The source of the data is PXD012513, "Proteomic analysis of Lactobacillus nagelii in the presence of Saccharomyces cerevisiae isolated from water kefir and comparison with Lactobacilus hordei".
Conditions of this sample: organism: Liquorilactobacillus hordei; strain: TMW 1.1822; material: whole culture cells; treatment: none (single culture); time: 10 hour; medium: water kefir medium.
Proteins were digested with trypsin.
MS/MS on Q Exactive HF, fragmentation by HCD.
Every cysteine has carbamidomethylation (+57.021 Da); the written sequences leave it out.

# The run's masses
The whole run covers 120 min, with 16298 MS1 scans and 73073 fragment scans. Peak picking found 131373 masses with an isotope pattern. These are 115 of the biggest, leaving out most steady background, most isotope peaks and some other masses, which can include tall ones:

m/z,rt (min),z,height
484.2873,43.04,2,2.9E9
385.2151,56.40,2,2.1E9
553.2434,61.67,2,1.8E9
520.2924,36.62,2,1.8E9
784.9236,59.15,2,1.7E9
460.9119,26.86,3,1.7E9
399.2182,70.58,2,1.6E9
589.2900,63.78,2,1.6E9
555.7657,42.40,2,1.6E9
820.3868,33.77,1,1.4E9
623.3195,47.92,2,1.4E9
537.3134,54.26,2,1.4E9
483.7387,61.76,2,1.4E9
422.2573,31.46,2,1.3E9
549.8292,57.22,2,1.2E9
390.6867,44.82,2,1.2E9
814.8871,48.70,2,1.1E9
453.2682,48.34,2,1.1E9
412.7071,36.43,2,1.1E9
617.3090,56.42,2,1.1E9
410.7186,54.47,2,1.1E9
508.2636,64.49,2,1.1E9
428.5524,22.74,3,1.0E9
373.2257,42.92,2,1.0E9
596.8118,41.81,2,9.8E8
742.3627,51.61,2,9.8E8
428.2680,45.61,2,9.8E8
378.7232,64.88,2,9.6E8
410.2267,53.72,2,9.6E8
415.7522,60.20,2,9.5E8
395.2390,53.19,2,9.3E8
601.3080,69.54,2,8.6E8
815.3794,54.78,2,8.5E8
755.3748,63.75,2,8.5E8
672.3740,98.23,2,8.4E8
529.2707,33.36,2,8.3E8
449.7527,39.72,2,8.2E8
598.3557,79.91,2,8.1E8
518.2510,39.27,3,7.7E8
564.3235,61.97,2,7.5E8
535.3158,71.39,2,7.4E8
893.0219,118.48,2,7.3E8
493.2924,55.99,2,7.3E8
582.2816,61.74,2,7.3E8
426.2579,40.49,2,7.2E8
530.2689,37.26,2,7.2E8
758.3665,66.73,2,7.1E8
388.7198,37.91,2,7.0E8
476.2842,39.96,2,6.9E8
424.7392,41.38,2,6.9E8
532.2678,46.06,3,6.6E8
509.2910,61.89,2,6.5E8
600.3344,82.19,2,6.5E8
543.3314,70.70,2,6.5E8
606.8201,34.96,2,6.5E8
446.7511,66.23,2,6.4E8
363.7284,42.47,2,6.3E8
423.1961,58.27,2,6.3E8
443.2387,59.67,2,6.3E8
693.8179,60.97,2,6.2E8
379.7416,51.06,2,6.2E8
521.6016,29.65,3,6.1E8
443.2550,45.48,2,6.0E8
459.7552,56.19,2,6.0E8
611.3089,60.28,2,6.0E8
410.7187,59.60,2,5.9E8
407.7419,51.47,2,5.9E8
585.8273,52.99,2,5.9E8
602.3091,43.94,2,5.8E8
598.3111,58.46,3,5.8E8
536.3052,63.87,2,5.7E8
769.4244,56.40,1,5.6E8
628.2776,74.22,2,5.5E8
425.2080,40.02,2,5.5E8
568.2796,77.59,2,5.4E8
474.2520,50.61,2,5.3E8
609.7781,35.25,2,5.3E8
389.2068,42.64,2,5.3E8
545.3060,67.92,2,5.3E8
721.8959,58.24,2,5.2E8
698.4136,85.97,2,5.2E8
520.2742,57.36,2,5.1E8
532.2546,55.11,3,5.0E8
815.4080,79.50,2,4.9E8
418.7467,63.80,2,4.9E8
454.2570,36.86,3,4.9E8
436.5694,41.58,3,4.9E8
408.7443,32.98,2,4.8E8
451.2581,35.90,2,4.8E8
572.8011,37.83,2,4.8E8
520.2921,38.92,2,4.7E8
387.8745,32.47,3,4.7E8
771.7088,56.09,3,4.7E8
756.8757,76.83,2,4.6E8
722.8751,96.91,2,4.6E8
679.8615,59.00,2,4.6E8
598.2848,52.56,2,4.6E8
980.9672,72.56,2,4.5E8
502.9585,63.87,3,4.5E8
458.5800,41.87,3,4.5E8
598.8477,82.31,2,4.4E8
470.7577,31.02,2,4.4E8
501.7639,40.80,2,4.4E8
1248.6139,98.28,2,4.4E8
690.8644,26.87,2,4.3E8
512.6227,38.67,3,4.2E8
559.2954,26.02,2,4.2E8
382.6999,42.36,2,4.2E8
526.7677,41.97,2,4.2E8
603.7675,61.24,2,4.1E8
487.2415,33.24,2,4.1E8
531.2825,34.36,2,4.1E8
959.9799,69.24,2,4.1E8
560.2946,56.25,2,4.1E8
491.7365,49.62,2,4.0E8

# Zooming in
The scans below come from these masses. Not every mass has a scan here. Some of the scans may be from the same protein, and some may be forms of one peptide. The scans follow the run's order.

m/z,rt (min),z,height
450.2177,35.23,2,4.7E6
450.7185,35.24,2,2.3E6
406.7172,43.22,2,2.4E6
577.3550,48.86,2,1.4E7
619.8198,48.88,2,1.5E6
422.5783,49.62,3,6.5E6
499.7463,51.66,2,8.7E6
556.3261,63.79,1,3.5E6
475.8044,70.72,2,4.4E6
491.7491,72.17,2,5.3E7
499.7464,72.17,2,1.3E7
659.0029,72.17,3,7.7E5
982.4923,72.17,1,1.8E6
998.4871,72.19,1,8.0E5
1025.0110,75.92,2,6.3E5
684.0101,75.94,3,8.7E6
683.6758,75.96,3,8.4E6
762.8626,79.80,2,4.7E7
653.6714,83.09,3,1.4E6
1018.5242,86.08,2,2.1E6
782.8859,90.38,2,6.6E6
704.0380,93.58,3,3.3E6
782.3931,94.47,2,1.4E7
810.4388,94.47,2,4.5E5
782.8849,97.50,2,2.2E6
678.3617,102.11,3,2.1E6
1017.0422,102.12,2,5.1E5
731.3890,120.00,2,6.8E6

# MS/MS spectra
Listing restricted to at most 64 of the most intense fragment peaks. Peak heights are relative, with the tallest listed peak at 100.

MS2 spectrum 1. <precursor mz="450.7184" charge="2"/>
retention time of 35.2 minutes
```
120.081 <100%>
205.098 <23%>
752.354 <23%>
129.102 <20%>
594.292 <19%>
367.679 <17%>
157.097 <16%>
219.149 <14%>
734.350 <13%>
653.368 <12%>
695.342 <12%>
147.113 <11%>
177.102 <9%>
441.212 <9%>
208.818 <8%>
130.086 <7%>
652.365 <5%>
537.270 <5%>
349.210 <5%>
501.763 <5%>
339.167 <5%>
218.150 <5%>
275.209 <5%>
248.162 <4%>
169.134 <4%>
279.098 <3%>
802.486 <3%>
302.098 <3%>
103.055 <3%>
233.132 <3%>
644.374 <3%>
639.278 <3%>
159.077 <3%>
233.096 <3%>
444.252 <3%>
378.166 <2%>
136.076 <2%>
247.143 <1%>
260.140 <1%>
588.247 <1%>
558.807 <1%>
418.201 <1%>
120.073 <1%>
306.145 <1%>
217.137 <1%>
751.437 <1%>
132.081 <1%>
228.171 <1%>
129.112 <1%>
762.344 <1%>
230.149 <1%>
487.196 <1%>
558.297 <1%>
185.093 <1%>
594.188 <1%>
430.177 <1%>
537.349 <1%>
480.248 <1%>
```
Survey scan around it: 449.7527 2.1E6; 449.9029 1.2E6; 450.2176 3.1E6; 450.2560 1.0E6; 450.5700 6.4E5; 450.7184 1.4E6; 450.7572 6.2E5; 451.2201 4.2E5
Assignments: {"120.081": "immonium F", "205.098": "b2", "752.354": "y8", "129.102": "y1-H2O", "594.292": "y6", "367.679": "y8-H2O++", "734.350": "y8-H2O", "695.342": "y7", "147.113": "y1", "177.102": "a2", "441.212": "precursor-H2O++", "130.086": "y1-NH3", "537.270": "y5", "349.210": "y3", "339.167": "y7-H2O++", "248.162": "y2", "159.077": "int. GT", "233.096": "int. MT", "306.145": "b3", "230.149": "y2-H2O", "480.248": "y4"}
Best candidate: FGTGGMTTK via the M+1 peak
P(correct): 99%
Protein: Glutamate 5-kinase (proB, A0A3Q8CDI0, Liquorilactobacillus hordei)

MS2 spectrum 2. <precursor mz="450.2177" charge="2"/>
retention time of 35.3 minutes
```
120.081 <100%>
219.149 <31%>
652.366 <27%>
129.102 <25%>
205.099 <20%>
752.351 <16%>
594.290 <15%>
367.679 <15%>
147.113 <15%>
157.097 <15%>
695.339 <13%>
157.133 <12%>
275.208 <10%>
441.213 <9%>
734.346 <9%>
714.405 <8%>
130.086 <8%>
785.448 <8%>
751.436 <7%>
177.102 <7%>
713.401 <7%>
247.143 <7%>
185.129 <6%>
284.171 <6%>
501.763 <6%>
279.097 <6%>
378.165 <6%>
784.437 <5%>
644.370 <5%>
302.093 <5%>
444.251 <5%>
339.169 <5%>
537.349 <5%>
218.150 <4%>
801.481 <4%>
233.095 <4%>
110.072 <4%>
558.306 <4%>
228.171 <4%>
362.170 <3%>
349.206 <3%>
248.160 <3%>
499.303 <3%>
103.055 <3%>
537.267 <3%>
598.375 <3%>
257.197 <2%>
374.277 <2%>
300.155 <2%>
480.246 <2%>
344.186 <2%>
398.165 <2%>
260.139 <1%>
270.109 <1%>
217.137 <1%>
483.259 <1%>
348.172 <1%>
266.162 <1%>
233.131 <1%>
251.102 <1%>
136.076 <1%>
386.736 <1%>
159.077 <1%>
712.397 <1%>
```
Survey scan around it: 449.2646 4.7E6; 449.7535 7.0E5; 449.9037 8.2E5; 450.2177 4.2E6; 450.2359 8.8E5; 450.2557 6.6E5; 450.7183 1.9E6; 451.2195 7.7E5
Assignments: {"120.081": "immonium F", "129.102": "y1-H2O", "205.099": "b2", "752.351": "y8", "594.290": "y6", "367.679": "y8-H2O++", "147.113": "y1", "695.339": "y7", "441.213": "precursor-H2O++", "734.346": "y8-H2O", "130.086": "y1-NH3", "177.102": "a2", "339.169": "y7-H2O++", "233.095": "int. MT", "349.206": "y3", "248.160": "y2", "537.267": "y5", "480.246": "y4", "348.172": "y7++", "159.077": "int. GT"}
Best candidate: FGTGGMTTK
P(correct): 99%
Protein: Glutamate 5-kinase (proB, A0A3Q8CDI0, Liquorilactobacillus hordei)
Likely co-fragmented peptide: FVDYVKK [z=2] - b2 247.143, y2 275.208, b3 362.170, y3 374.277, y5 652.366, y6 751.436

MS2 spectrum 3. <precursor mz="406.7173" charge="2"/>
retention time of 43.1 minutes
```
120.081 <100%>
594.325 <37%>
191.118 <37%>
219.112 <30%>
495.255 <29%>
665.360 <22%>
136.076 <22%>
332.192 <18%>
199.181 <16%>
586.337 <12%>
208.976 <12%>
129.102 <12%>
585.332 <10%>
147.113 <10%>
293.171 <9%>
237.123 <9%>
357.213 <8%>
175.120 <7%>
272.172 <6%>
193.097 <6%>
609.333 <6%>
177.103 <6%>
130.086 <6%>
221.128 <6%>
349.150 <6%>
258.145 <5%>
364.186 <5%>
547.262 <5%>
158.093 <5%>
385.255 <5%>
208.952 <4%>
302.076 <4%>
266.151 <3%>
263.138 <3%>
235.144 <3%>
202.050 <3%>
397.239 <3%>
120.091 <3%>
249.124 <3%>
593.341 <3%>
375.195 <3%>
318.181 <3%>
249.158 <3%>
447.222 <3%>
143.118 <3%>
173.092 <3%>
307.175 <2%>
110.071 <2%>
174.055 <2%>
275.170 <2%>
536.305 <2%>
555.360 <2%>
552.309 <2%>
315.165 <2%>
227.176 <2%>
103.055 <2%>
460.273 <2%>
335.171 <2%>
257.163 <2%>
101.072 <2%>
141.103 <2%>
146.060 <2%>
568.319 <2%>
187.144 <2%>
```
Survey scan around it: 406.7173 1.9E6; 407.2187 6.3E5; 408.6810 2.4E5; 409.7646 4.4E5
Assignments: {"120.081": "immonium F", "594.325": "y5", "191.118": "a2", "219.112": "b2", "495.255": "y4", "665.360": "y6", "136.076": "immonium Y", "332.192": "y3", "129.102": "y1-H2O", "147.113": "y1", "130.086": "y1-NH3", "349.150": "int. YGQ", "258.145": "y2-NH3", "263.138": "int. VY", "235.144": "int. VY-CO", "318.181": "b3", "275.170": "y2", "315.165": "y3-NH3", "257.163": "y2-H2O", "101.072": "immonium Q"}
Best candidate: FAVYGQK
P(correct): 99%
Protein: Glutamate 5-kinase (proB, A0A3Q8CDI0, Liquorilactobacillus hordei)

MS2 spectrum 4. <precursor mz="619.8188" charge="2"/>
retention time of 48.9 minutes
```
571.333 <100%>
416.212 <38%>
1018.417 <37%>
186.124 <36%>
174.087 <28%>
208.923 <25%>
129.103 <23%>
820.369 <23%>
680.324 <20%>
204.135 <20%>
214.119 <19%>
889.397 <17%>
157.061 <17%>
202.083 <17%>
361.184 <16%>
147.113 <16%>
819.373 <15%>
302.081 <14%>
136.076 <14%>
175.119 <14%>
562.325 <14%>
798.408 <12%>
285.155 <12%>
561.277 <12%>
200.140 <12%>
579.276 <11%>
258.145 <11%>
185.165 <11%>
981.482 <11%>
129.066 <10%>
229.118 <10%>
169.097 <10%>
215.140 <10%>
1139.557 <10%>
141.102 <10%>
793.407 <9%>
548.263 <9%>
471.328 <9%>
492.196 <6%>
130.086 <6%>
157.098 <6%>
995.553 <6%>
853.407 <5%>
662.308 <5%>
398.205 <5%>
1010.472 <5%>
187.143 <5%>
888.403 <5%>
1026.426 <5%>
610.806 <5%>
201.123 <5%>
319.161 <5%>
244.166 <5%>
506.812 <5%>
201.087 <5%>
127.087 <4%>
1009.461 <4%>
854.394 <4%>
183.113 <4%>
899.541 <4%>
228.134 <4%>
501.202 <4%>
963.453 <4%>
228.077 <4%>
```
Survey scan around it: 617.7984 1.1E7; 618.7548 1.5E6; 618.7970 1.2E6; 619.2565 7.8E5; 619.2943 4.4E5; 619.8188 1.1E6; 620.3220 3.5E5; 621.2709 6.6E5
Assignments: {"416.212": "y4", "186.124": "y2-H2O", "129.103": "a2", "680.324": "y6", "204.135": "y2", "147.113": "y1", "136.076": "immonium Y", "561.277": "y11-H2O++", "579.276": "y5", "258.145": "b3", "981.482": "y9", "1139.557": "y11", "793.407": "y7", "130.086": "y1-NH3", "157.098": "b2", "662.308": "y6-H2O", "398.205": "y4-H2O", "610.806": "precursor-H2O++", "319.161": "y3"}
Best candidate: VGTSTLTYPN[+0.9840]GK
P(correct): 99%
Protein: Glutamate 5-kinase (proB, A0A3Q8CDI0, Liquorilactobacillus hordei)

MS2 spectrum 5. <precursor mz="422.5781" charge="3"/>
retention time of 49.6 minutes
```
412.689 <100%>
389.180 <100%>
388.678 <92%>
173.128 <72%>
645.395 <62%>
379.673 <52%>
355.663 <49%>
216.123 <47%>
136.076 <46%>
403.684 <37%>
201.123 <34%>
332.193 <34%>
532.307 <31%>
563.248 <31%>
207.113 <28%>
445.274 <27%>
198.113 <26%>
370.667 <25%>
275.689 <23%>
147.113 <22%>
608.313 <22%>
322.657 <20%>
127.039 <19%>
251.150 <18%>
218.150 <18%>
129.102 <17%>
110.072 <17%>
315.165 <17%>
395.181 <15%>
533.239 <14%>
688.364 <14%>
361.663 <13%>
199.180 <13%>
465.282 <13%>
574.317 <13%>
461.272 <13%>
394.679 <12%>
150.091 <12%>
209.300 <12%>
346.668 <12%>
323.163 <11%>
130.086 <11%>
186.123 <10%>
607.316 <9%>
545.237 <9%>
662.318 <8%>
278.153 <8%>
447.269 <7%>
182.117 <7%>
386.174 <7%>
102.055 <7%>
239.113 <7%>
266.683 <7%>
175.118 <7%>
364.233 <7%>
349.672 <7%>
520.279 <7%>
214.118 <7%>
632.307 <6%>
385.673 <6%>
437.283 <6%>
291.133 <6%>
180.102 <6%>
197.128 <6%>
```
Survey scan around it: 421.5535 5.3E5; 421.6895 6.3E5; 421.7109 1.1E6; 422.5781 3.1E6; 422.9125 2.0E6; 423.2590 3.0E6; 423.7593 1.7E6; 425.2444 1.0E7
Assignments: {"201.123": "y2-NH3", "332.193": "y3", "445.274": "y4", "147.113": "y1", "218.150": "y2", "129.102": "y1-H2O", "110.072": "immonium H", "315.165": "y3-NH3", "688.364": "y6", "199.180": "a2", "465.282": "b4", "574.317": "y5", "130.086": "y1-NH3", "447.269": "b4-H2O", "102.055": "immonium E", "364.233": "b3", "520.279": "y9++", "437.283": "a4"}
Best candidate: LLHTINEINAK
P(correct): 99%
Protein: Glutamate 5-kinase (proB, A0A3Q8CDI0, Liquorilactobacillus hordei)

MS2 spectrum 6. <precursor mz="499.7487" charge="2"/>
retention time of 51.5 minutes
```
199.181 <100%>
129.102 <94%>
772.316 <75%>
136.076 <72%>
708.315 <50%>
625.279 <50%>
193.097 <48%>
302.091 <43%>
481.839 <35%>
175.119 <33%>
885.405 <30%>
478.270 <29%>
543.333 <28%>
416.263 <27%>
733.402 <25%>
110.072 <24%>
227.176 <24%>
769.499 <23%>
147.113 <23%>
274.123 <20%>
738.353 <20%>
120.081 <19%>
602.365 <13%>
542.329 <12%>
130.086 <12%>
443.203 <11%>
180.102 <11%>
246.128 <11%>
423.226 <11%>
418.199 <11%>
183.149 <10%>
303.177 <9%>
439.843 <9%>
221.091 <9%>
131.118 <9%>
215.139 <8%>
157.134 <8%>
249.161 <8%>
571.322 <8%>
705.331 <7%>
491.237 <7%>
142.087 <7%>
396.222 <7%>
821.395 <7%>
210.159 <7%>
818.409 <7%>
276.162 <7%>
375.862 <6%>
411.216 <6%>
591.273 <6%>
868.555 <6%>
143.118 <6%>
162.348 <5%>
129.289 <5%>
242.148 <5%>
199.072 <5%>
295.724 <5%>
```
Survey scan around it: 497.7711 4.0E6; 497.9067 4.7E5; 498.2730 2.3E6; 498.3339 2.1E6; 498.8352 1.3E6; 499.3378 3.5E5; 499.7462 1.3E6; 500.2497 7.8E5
Assignments: {"199.181": "a2", "129.102": "y1-H2O", "772.316": "y6", "625.279": "y5", "885.405": "y7", "227.176": "b2", "147.113": "y1", "120.081": "immonium F", "130.086": "y1-NH3", "443.203": "y7++", "423.226": "y3", "705.331": "b6-H2O", "491.237": "precursor-NH3++"}
Best candidate: LLM[+15.9949]SDFEK
P(correct): 98%
Protein: Peptidase M13 (BSQ49_11725, A0A3Q8CTP1, Liquorilactobacillus hordei)

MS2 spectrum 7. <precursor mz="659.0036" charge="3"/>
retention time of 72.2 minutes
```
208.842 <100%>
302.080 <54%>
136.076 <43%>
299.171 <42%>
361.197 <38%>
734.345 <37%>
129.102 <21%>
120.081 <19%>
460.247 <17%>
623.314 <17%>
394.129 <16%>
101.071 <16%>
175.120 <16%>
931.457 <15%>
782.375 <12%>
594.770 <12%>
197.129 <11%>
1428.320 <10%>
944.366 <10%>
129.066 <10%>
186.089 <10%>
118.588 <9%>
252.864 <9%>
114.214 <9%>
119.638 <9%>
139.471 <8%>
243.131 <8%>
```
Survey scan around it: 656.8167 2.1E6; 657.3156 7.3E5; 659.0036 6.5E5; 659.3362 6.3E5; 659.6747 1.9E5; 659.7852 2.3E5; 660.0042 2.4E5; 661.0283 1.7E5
Assignments: {"136.076": "immonium Y", "299.171": "b3", "460.247": "y4", "623.314": "y5", "101.071": "immonium Q", "175.120": "y1", "931.457": "y16++", "782.375": "y13++"}
Best candidate: IGQILLTHDVM[+15.9949]DYPTSR
P(correct): 90%
Protein: Glutamate 5-kinase (proB, A0A3Q8CDI0, Liquorilactobacillus hordei)

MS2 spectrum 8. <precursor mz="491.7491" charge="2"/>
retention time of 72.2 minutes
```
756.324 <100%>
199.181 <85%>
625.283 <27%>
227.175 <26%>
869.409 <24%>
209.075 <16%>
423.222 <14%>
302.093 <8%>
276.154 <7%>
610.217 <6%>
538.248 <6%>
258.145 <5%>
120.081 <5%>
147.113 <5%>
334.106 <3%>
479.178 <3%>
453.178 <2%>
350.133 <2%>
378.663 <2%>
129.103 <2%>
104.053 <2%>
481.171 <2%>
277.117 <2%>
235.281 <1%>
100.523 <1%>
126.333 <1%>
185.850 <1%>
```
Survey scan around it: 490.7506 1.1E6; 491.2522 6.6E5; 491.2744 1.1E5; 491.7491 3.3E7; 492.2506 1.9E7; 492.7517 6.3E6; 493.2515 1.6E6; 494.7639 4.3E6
Relative to scan 6, this peptide measures about 16.00 Da lighter. Shared peaks include that scan's b2, y1, y3 and y5. Moved by the same mass: scan 6's y6 to 756.324, y7 to 869.409.
Assignments: {"756.324": "y6", "199.181": "a2", "625.283": "y5", "227.175": "b2", "869.409": "y7", "423.222": "y3", "276.154": "y2", "538.248": "y4", "258.145": "y2-H2O", "120.081": "immonium F", "147.113": "y1", "334.106": "int. MSD", "479.178": "int. SDFE", "350.133": "int. SDF", "378.663": "y6++", "129.103": "y1-H2O", "104.053": "immonium M", "481.171": "int. MSDF", "277.117": "int. FE"}
Best candidate: LLMSDFEK
P(correct): 99%
Protein: Peptidase M13 (BSQ49_11725, A0A3Q8CTP1, Liquorilactobacillus hordei)

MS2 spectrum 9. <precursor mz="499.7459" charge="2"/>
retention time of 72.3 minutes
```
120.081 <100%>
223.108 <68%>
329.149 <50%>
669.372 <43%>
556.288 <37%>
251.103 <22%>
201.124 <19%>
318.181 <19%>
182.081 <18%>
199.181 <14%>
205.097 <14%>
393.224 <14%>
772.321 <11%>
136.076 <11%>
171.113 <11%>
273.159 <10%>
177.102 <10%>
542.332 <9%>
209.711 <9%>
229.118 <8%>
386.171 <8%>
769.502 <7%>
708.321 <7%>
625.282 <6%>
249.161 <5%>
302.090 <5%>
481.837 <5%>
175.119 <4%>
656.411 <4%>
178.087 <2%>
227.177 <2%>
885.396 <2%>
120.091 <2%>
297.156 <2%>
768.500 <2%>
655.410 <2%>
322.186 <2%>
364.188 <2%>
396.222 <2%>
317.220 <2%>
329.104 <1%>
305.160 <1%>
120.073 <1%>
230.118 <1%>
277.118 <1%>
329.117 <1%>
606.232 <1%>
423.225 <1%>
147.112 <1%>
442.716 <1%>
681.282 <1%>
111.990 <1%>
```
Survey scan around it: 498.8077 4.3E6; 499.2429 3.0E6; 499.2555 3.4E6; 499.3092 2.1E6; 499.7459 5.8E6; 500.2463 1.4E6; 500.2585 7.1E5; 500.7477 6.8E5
Same precursor as scan 6, but 21 min later. The peaks in common include that scan's b2, y1, y3, y5, y6 and y7.
Assignments: {"120.081": "immonium F", "199.181": "a2", "772.321": "y6", "708.321": "y6-CH4SO", "625.282": "y5", "227.177": "b2", "885.396": "y7", "423.225": "y3", "147.112": "y1"}
Best candidate: LLM[+15.9949]SDFEK
P(correct): 99%
Protein: Peptidase M13 (BSQ49_11725, A0A3Q8CTP1, Liquorilactobacillus hordei)
Likely co-fragmented peptide: DIILPQAVK [z=2] - b2 229.118, y3 317.220, y5 542.332, y6 655.410, y7 768.500

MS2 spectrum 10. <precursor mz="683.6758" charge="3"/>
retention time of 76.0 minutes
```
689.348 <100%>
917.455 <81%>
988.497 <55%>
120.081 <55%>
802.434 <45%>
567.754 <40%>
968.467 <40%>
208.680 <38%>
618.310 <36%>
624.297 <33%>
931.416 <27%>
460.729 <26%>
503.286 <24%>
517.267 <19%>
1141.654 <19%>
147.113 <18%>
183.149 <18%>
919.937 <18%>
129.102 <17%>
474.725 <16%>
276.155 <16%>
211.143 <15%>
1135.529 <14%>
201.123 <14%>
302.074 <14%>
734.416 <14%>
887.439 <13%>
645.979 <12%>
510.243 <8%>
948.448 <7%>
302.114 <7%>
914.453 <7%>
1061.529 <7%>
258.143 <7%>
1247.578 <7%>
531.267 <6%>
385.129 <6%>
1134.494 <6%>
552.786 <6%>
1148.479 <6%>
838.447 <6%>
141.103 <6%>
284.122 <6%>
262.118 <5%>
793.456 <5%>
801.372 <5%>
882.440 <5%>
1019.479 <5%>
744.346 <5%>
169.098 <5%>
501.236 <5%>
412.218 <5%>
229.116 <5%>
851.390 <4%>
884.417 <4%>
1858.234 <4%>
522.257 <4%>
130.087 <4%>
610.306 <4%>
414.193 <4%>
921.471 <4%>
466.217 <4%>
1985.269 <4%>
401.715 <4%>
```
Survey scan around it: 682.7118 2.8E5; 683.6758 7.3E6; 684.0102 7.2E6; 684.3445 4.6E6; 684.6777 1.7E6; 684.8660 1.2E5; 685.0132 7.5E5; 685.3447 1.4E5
Assignments: {"689.348": "y6", "917.455": "y8", "988.497": "y9", "120.081": "immonium F", "802.434": "y7", "968.467": "y19++", "618.310": "y5", "624.297": "b13++", "503.286": "y4", "147.113": "y1", "183.149": "a2", "919.937": "y18++", "129.102": "y1-H2O", "276.155": "y2", "211.143": "b2", "201.123": "int. DL-CO", "887.439": "b18++", "645.979": "y19+++", "914.453": "b10", "1061.529": "b11", "258.143": "y2-H2O", "1247.578": "b13", "531.267": "b11++", "141.103": "int. PA-CO", "284.122": "int. PAD", "262.118": "int. GGF", "169.098": "int. PA", "412.218": "int. PADK", "229.116": "int. DL", "884.417": "y17++", "522.257": "b11-H2O++", "130.087": "y1-NH3", "401.715": "y7++"}
Best candidate: IPADKSSTGGFADLADNIEK
P(correct): 99%
Protein: Peptidase M13 (BSQ49_11725, A0A3Q8CTP1, Liquorilactobacillus hordei)

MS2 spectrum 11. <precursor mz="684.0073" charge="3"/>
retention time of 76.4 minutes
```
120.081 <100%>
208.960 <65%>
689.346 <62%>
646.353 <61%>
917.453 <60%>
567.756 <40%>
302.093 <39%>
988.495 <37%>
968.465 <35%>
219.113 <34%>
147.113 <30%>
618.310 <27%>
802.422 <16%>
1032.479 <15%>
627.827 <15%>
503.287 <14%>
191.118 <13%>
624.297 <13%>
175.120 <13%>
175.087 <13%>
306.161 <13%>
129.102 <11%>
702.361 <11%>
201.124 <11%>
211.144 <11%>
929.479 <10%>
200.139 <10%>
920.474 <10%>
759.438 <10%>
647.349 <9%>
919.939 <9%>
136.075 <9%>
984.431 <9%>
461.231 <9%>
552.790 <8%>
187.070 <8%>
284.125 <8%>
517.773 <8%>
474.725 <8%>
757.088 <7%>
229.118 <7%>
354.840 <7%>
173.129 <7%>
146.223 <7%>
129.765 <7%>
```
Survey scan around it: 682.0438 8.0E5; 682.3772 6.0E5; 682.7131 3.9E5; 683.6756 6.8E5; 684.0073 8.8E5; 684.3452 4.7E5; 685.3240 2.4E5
Assignments: {"120.081": "immonium F", "689.346": "y6", "917.453": "y8", "988.495": "y9", "968.465": "y19++", "219.113": "int. FA", "147.113": "y1", "618.310": "y5", "802.422": "y7", "503.287": "y4", "191.118": "int. FA-CO", "624.297": "b13++", "129.102": "y1-H2O", "201.124": "int. DL-CO", "211.144": "b2", "919.939": "y18++", "187.070": "int. AD", "284.125": "int. PAD", "229.118": "int. DL"}
Best candidate: IPADKSSTGGFADLADNIEK via the M+1 peak
P(correct): 90%
Protein: Peptidase M13 (BSQ49_11725, A0A3Q8CTP1, Liquorilactobacillus hordei)

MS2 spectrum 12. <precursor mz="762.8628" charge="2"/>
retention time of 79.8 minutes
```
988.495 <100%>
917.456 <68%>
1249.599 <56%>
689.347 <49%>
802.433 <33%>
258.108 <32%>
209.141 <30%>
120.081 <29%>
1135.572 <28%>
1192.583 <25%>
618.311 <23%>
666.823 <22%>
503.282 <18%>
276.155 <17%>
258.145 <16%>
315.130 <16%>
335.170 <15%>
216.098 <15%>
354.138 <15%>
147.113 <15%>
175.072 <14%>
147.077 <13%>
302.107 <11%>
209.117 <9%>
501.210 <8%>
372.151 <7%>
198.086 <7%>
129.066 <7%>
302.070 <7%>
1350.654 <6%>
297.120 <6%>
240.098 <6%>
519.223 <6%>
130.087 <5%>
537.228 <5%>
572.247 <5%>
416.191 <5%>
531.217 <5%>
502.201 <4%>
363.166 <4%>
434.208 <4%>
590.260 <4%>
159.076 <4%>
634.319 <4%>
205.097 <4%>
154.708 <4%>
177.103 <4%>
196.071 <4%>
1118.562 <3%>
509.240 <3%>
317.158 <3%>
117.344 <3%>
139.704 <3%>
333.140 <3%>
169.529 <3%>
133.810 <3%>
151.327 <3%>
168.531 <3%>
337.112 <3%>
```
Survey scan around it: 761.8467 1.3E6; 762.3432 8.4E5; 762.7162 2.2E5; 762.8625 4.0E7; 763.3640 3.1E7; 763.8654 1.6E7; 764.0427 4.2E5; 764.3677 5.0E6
Relative to scan 10, this peptide measures about 524.29 Da lighter. The peaks in common include scan 10's y1, y2, y4, y5, y6, y7, y8 and y9. Moved by the same mass: scan 10's b11 to 537.228 (b6 here).
Assignments: {"988.495": "y9", "917.456": "y8", "1249.599": "y12", "689.347": "y6", "802.433": "y7", "258.108": "b3-H2O", "120.081": "immonium F", "1135.572": "y10", "1192.583": "y11", "618.311": "y5", "666.823": "y13-H2O++", "503.282": "y4", "276.155": "y2", "258.145": "y2-H2O", "315.130": "b4-H2O", "216.098": "int. TGG", "147.113": "y1", "175.072": "b2", "147.077": "a2", "372.151": "b5-H2O", "198.086": "int. TGG-H2O", "1350.654": "y13", "519.223": "b6-H2O", "130.087": "y1-NH3", "537.228": "b6", "363.166": "int. TGGF", "590.260": "b7-H2O", "159.076": "int. TG", "205.097": "int. GF", "177.103": "int. GF-CO", "333.140": "b4"}
Best candidate: SSTGGFADLADNIEK
P(correct): 99%
Protein: Peptidase M13 (BSQ49_11725, A0A3Q8CTP1, Liquorilactobacillus hordei)

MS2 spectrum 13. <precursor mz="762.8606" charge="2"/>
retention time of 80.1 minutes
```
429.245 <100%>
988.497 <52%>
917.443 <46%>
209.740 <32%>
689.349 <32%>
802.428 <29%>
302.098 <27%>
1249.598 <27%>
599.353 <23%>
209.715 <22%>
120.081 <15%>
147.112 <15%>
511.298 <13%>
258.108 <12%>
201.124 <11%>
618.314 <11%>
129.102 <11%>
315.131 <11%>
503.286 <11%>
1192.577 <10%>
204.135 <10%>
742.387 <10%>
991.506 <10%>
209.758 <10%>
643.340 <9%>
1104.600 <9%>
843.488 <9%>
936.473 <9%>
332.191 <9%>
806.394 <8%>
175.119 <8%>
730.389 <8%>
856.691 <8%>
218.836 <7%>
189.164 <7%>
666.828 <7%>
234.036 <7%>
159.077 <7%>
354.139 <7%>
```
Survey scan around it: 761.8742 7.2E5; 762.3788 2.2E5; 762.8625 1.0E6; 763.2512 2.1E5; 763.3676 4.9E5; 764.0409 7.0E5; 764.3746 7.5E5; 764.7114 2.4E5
Same precursor as scan 12 and at about the same time. Recurring here: that scan's y4, y5, y6, y7, y8, y9, y11 and y12.
Assignments: {"988.497": "y9", "917.443": "y8", "689.349": "y6", "802.428": "y7", "1249.598": "y12", "120.081": "immonium F", "147.112": "y1", "258.108": "b3-H2O", "618.314": "y5", "129.102": "y1-H2O", "315.131": "b4-H2O", "503.286": "y4", "1192.577": "y11", "666.828": "y13-H2O++", "159.077": "int. TG"}
Best candidate: SSTGGFADLADNIEK
P(correct): 99%
Protein: Peptidase M13 (BSQ49_11725, A0A3Q8CTP1, Liquorilactobacillus hordei)

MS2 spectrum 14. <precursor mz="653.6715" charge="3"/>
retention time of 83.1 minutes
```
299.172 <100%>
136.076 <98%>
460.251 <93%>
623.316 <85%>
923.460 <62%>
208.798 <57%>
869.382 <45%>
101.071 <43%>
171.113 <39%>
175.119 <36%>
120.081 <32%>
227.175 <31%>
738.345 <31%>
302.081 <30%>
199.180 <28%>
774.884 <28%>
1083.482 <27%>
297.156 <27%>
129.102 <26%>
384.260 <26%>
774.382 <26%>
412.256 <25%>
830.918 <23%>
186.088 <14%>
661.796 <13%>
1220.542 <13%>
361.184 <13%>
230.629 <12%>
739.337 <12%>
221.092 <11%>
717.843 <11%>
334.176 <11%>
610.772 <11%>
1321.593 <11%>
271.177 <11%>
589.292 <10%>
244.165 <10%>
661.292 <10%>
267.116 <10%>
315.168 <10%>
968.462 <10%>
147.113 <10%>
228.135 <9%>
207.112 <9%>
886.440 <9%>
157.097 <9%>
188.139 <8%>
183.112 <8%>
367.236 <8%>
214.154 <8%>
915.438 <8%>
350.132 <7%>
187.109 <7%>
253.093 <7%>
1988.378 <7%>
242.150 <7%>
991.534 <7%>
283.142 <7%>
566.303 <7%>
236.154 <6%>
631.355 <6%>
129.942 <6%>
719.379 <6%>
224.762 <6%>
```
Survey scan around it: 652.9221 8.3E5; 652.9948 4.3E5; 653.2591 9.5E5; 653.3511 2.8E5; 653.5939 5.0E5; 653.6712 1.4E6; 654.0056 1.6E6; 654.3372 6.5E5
Relative to scan 7, the neutral mass is about 16.00 Da lighter. The peaks in common include scan 7's b3, y1, y4 and y5. Shifted by that mass, divided by the ion's charge: scan 7's y13++ to 774.382, y16++ to 923.460.
Assignments: {"299.172": "b3", "136.076": "immonium Y", "460.251": "y4", "623.316": "y5", "923.460": "y16++", "869.382": "y7", "101.071": "immonium Q", "171.113": "b2", "175.119": "y1", "227.175": "int. IL", "738.345": "y6", "199.180": "int. IL-CO", "774.884": "y13++ isotope", "1083.482": "y9", "384.260": "a4", "774.382": "y13++", "412.256": "b4", "830.918": "y14++", "186.088": "int. GQ", "661.796": "y11++ isotope", "1220.542": "y10", "230.629": "y4++", "717.843": "y12++", "610.772": "y10++", "1321.593": "y11", "271.177": "a3", "661.292": "y11++", "968.462": "y8", "886.440": "y15-NH3++", "214.154": "int. QI-CO", "253.093": "int. HD", "242.150": "int. QI"}
Best candidate: IGQILLTHDVMDYPTSR
P(correct): 99%
Protein: Glutamate 5-kinase (proB, A0A3Q8CDI0, Liquorilactobacillus hordei)

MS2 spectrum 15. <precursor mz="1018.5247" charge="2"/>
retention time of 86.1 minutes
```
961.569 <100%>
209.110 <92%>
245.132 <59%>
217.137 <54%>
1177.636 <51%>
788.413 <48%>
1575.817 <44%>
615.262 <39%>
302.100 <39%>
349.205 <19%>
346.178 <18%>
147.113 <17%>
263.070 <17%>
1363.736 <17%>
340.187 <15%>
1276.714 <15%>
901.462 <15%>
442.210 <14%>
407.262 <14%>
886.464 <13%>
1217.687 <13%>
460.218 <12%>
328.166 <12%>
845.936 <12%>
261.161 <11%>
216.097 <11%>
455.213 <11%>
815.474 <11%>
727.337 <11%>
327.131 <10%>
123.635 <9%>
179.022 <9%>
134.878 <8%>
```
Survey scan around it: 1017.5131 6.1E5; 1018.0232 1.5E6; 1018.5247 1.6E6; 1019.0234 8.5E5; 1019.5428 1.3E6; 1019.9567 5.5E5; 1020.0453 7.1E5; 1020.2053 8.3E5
Assignments: {"961.569": "y8", "245.132": "b2", "217.137": "a2", "1177.636": "y10", "788.413": "y14++", "1575.817": "y14", "615.262": "int. PDSVTD", "346.178": "b3", "147.113": "y1", "1363.736": "y12", "1276.714": "y11", "442.210": "b4-H2O", "407.262": "y3", "460.218": "b4", "328.166": "b3-H2O", "261.161": "int. FI", "216.097": "int. TN", "327.131": "int. NPD"}
Best candidate: MLTNPDSVTDPSLKEFIK via the M+1 peak
P(correct): 99%
Protein: Peptidase M13 (BSQ49_11725, A0A3Q8CTP1, Liquorilactobacillus hordei)

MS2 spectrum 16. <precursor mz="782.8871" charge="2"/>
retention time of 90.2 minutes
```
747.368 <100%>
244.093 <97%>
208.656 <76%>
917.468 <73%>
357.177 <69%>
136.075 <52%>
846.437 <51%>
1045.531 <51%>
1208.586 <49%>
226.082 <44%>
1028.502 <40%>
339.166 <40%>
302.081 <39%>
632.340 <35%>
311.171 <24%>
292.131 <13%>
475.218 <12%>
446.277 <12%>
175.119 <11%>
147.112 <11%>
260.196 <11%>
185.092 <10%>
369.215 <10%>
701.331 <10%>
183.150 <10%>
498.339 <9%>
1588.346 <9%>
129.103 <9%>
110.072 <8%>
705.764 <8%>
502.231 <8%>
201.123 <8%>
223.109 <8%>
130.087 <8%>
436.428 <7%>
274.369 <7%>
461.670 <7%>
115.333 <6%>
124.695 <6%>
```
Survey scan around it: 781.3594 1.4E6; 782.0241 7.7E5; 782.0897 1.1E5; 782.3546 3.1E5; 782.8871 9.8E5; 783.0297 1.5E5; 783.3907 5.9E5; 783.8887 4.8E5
Assignments: {"747.368": "y6", "244.093": "b2", "917.468": "y8", "357.177": "b3", "136.075": "immonium Y", "846.437": "y7", "1045.531": "y9", "1208.586": "y10", "226.082": "b2-H2O", "1028.502": "y9-NH3", "339.166": "b3-H2O", "632.340": "y5", "292.131": "int. YQ", "446.277": "y3", "147.112": "y1", "260.196": "y2", "701.331": "b6-H2O", "129.103": "y1-H2O", "502.231": "b4-H2O", "130.087": "y1-NH3"}
Best candidate: ENLYQAVN[+0.9840]GEWLK
P(correct): 99%
Protein: Peptidase M13 (BSQ49_11725, A0A3Q8CTP1, Liquorilactobacillus hordei)

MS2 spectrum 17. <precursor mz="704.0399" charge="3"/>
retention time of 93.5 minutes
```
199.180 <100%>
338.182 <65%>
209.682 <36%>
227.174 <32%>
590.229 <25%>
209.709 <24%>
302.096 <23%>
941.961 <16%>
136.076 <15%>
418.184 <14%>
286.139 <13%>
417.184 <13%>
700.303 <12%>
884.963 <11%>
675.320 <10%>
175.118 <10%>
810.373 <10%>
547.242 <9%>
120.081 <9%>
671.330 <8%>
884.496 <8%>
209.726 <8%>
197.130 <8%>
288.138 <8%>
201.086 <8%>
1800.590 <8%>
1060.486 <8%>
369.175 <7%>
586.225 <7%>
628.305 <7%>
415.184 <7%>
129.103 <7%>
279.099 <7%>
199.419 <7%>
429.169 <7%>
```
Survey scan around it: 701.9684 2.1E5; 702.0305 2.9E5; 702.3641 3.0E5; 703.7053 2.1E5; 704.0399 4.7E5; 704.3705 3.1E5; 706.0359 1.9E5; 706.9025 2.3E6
Assignments: {"199.180": "a2", "338.182": "y2", "227.174": "b2", "941.961": "y16++", "136.076": "immonium Y", "175.118": "y1", "810.373": "y6", "120.081": "immonium F", "671.330": "y11++", "279.099": "int. DY", "429.169": "int. NGEQ"}
Best candidate: ILNGEQLGTLFINKDDYR via the M+1 peak
P(correct): 90%
Protein: Glutamate 5-kinase (proB, A0A3Q8CDI0, Liquorilactobacillus hordei)

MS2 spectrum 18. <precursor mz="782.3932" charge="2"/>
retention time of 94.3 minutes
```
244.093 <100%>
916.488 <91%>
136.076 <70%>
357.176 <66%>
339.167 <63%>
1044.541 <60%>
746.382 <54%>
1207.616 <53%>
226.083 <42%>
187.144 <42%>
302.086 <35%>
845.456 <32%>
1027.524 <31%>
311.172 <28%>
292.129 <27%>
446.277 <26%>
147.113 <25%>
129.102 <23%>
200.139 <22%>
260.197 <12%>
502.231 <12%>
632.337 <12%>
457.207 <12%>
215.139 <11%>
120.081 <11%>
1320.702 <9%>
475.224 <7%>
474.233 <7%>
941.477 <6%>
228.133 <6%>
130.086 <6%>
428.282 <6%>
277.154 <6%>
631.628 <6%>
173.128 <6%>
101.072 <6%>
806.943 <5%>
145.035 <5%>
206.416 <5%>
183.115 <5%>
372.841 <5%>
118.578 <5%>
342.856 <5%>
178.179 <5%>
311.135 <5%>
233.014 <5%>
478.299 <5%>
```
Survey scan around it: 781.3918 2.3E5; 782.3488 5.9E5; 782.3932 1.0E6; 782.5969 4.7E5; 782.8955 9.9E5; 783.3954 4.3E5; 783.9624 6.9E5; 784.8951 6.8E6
Compared with scan 16, the neutral mass is about 0.99 Da lighter. Shared peaks include scan 16's b2, b3, y1, y2, y3 and y5. Shifted by that mass: scan 16's y6 to 746.382, y7 to 845.456, y8 to 916.488, y9 to 1044.541, y10 to 1207.616.
Assignments: {"244.093": "b2", "916.488": "y8", "136.076": "immonium Y", "357.176": "b3", "339.167": "b3-H2O", "1044.541": "y9", "746.382": "y6", "1207.616": "y10", "226.083": "b2-H2O", "845.456": "y7", "1027.524": "y9-NH3", "292.129": "int. YQ", "446.277": "y3", "147.113": "y1", "129.102": "y1-H2O", "200.139": "int. NL-CO", "260.197": "y2", "502.231": "b4-H2O", "632.337": "y5", "1320.702": "y11", "228.133": "int. NL", "130.086": "y1-NH3", "277.154": "int. LY", "101.072": "immonium Q"}
Best candidate: ENLYQAVNGEWLK
P(correct): 99%
Protein: Peptidase M13 (BSQ49_11725, A0A3Q8CTP1, Liquorilactobacillus hordei)

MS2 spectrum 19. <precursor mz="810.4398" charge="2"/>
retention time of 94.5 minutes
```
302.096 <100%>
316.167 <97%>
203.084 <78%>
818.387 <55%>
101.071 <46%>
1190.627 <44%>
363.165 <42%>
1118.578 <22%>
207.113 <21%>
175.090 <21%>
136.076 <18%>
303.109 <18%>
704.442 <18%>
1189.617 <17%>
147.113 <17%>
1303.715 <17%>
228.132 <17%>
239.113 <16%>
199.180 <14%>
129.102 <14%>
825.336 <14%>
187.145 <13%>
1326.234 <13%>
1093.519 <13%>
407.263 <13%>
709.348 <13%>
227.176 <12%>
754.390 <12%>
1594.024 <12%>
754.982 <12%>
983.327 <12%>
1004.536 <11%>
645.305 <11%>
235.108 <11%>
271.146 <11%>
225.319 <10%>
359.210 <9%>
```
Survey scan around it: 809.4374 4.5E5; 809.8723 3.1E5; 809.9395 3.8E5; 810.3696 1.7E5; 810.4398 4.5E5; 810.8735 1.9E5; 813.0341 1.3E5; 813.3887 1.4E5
Assignments: {"316.167": "b3", "203.084": "b2", "1190.627": "y11 isotope", "1118.578": "y10", "175.090": "a2", "1189.617": "y11", "147.113": "y1", "129.102": "y1-H2O", "407.263": "y3", "1004.536": "y9"}
Best candidate: AMILANGENPSIIFK via the M+2 peak
P(correct): 99%
Protein: Glutamate 5-kinase (proB, A0A3Q8CDI0, Liquorilactobacillus hordei)

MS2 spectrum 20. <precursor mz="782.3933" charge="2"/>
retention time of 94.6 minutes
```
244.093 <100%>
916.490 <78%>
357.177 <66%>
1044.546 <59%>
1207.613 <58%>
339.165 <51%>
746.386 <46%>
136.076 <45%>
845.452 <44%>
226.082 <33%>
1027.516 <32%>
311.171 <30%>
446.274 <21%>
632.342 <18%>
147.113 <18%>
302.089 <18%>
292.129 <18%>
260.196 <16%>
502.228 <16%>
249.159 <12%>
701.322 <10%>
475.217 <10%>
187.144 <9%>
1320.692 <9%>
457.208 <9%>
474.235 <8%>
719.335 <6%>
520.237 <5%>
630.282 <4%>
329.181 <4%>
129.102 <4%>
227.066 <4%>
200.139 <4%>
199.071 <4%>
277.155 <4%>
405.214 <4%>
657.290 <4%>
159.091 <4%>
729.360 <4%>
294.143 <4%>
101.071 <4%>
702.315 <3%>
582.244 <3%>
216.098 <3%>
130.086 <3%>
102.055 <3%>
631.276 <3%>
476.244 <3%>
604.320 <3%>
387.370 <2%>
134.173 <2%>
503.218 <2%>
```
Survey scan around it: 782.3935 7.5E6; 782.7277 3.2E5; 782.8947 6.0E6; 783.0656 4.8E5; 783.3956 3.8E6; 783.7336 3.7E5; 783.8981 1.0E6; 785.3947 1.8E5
The same precursor as scan 18 and at about the same time. Recurring here: scan 18's y3, y5, y6, y7, y8, y9, y10 and y11.
Assignments: {"244.093": "b2", "916.490": "y8", "357.177": "b3", "1044.546": "y9", "1207.613": "y10", "339.165": "b3-H2O", "746.386": "y6", "136.076": "immonium Y", "845.452": "y7", "226.082": "b2-H2O", "1027.516": "y9-NH3", "446.274": "y3", "632.342": "y5", "147.113": "y1", "292.129": "int. YQ", "260.196": "y2", "502.228": "b4-H2O", "249.159": "int. LY-CO", "701.322": "b6-H2O", "1320.692": "y11", "719.335": "b6", "520.237": "b4", "630.282": "b5-H2O", "329.181": "a3", "129.102": "y1-H2O", "227.066": "b2-NH3", "277.155": "int. LY", "405.214": "int. LYQ", "159.091": "immonium W", "729.360": "y6-NH3", "101.071": "immonium Q", "702.315": "b6-NH3", "216.098": "a2", "130.086": "y1-NH3", "102.055": "a1", "631.276": "b5-NH3", "503.218": "b4-NH3"}
Best candidate: ENLYQAVNGEWLK
P(correct): 99%
Protein: Peptidase M13 (BSQ49_11725, A0A3Q8CTP1, Liquorilactobacillus hordei)

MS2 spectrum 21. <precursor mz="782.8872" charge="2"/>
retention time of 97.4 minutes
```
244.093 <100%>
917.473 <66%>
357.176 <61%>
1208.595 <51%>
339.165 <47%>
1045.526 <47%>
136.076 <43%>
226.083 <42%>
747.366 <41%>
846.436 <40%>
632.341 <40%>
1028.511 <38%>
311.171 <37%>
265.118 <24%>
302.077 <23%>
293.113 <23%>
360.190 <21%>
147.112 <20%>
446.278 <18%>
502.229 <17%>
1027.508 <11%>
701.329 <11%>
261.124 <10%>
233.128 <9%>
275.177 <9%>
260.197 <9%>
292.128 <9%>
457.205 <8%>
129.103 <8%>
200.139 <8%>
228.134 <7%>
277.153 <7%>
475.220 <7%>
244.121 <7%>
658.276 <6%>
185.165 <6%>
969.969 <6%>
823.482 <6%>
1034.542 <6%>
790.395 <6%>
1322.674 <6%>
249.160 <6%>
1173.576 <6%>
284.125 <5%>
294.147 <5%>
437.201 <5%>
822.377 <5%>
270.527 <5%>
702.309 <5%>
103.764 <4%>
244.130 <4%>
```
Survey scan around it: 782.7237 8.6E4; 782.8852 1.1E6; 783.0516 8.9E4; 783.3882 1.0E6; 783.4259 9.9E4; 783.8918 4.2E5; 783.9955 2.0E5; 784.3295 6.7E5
Same precursor as scan 16, but 7 min later. Recurring here: scan 16's y2, y3, y5, y6, y7, y8, y9 and y10.
Assignments: {"244.093": "b2", "917.473": "y8", "357.176": "b3", "1208.595": "y10", "339.165": "b3-H2O", "1045.526": "y9", "136.076": "immonium Y", "226.083": "b2-H2O", "747.366": "y6", "846.436": "y7", "632.341": "y5", "1028.511": "y9-NH3", "147.112": "y1", "446.278": "y3", "502.229": "b4-H2O", "701.329": "b6-H2O", "260.197": "y2", "292.128": "int. YQ", "129.103": "y1-H2O", "200.139": "int. NL-CO", "228.134": "int. NL", "277.153": "int. LY", "249.160": "int. LY-CO", "702.309": "b6-NH3"}
Best candidate: ENLYQAVN[+0.9840]GEWLK
P(correct): 99%
Protein: Peptidase M13 (BSQ49_11725, A0A3Q8CTP1, Liquorilactobacillus hordei)

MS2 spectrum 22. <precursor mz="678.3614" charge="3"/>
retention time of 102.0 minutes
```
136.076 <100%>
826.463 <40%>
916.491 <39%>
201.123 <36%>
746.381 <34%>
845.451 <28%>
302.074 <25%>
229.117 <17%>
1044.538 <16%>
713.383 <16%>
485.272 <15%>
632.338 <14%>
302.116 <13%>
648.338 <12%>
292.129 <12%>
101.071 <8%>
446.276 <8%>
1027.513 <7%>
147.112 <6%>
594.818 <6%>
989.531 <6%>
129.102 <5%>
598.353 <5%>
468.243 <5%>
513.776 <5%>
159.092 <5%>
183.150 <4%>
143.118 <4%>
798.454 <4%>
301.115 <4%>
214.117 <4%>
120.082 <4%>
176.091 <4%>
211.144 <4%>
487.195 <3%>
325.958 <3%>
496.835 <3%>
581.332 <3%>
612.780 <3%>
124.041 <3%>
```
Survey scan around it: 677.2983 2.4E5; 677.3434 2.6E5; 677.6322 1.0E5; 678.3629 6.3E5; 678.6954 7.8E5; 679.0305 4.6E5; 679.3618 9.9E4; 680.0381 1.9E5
Against scan 20, this peptide measures about 469.29 Da heavier. Shared peaks include that scan's y1, y3, y5, y6, y7, y8 and y9. Shifted by that mass: that scan's b2 to 713.383 (b6 here), b3 to 826.463 (b7 here), b4 to 989.531 (b8 here).
Assignments: {"136.076": "immonium Y", "826.463": "b7", "916.491": "y8", "201.123": "a2", "746.381": "y6", "845.451": "y7", "229.117": "b2", "1044.538": "y9", "713.383": "b6", "485.272": "int. IKEN", "632.338": "y5", "292.129": "int. YQ", "101.071": "immonium Q", "446.276": "y3", "1027.513": "y9-NH3", "147.112": "y1", "594.818": "b10++", "989.531": "b8", "129.102": "y1-H2O", "513.776": "y9-H2O++", "159.092": "immonium W", "301.115": "int. NGE", "214.117": "int. VN", "487.195": "int. NGEW", "581.332": "b5-H2O"}
Best candidate: DLIKENLYQAVNGEWLK
P(correct): 99%
Protein: Peptidase M13 (BSQ49_11725, A0A3Q8CTP1, Liquorilactobacillus hordei)

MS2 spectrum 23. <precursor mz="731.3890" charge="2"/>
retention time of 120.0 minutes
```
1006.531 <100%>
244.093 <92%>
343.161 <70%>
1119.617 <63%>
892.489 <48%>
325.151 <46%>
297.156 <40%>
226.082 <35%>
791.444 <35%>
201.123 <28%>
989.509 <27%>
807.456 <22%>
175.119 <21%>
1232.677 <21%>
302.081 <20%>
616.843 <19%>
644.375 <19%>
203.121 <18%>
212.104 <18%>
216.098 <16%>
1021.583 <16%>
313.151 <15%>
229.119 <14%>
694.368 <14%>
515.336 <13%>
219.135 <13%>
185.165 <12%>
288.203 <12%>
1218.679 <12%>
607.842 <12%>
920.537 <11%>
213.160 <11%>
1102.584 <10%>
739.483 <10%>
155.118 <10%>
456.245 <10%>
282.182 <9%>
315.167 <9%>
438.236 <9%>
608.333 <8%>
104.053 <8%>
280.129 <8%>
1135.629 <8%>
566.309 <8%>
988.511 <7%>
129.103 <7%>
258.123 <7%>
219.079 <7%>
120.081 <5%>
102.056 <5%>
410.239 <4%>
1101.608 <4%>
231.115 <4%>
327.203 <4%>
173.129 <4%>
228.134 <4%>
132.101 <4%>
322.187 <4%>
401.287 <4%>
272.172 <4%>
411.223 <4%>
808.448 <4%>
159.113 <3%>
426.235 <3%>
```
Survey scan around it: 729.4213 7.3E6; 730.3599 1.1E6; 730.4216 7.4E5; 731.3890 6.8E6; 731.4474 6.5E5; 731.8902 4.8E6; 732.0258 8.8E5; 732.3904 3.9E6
Assignments: {"1006.531": "y8", "244.093": "b2", "343.161": "b3", "1119.617": "y9", "892.489": "y7", "325.151": "b3-H2O", "226.082": "b2-H2O", "791.444": "y6", "989.509": "y8-NH3", "175.119": "y1", "644.375": "y5", "216.098": "a2", "185.165": "int. VL-CO", "288.203": "y2", "1218.679": "y10", "213.160": "int. VL", "1102.584": "y9-NH3", "456.245": "b4", "315.167": "a3", "438.236": "b4-H2O", "120.081": "immonium F", "102.056": "a1", "1101.608": "y9-H2O", "327.203": "int. NVL", "228.134": "int. LN", "401.287": "y3"}
Best candidate: ENVLNTFENLLR
P(correct): 99%
Protein: Glutamate 5-kinase (proB, A0A3Q8CDI0, Liquorilactobacillus hordei)

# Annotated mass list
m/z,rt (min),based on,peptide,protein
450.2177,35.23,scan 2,FGTGGMTTK,proB
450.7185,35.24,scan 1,FGTGGMTTK via the M+1 peak,proB
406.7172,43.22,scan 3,FAVYGQK,proB
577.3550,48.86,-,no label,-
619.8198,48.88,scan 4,VGTSTLTYPN[+0.9840]GK,proB
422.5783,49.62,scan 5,LLHTINEINAK,proB
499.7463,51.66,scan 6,LLM[+15.9949]SDFEK,Peptidase M13 (A0A3Q8CTP1)
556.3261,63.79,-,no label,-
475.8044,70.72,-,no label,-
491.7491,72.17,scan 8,LLMSDFEK,Peptidase M13 (A0A3Q8CTP1)
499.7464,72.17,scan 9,LLM[+15.9949]SDFEK,Peptidase M13 (A0A3Q8CTP1)
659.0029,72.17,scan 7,IGQILLTHDVM[+15.9949]DYPTSR,proB
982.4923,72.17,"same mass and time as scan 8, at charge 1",LLMSDFEK,Peptidase M13 (A0A3Q8CTP1)
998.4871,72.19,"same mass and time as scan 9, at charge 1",LLM[+15.9949]SDFEK,Peptidase M13 (A0A3Q8CTP1)
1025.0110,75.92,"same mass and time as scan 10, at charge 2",IPADKSSTGGFADLADNIEK,Peptidase M13 (A0A3Q8CTP1)
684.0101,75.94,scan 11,IPADKSSTGGFADLADNIEK via the M+1 peak,Peptidase M13 (A0A3Q8CTP1)
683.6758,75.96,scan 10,IPADKSSTGGFADLADNIEK,Peptidase M13 (A0A3Q8CTP1)
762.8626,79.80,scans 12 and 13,SSTGGFADLADNIEK,Peptidase M13 (A0A3Q8CTP1)
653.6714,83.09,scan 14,IGQILLTHDVMDYPTSR,proB
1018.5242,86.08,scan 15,MLTNPDSVTDPSLKEFIK via the M+1 peak,Peptidase M13 (A0A3Q8CTP1)
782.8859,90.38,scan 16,ENLYQAVN[+0.9840]GEWLK,Peptidase M13 (A0A3Q8CTP1)
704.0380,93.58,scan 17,ILNGEQLGTLFINKDDYR via the M+1 peak,proB
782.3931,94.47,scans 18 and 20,ENLYQAVNGEWLK,Peptidase M13 (A0A3Q8CTP1)
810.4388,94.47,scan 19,AMILANGENPSIIFK via the M+2 peak,proB
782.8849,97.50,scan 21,ENLYQAVN[+0.9840]GEWLK,Peptidase M13 (A0A3Q8CTP1)
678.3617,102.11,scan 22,DLIKENLYQAVNGEWLK,Peptidase M13 (A0A3Q8CTP1)
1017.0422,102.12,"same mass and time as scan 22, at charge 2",DLIKENLYQAVNGEWLK,Peptidase M13 (A0A3Q8CTP1)
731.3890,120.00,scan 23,ENVLNTFENLLR,proB

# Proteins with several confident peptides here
- Scans 1, 2, 3, 4, 5, 7, 14, 17, 19 and 23: 8 peptides of Glutamate 5-kinase (proB, A0A3Q8CDI0, Liquorilactobacillus hordei). These scans cover residues 13-24, 93-128, 193-203, 215-223 and 236-268 of its 270 residues.
- Scans 6, 8, 9, 10, 11, 12, 13, 15, 16, 18, 20, 21 and 22: 6 peptides of Peptidase M13 (BSQ49_11725, A0A3Q8CTP1, Liquorilactobacillus hordei). These scans cover residues 8-24 and 28-73 of its 635 residues.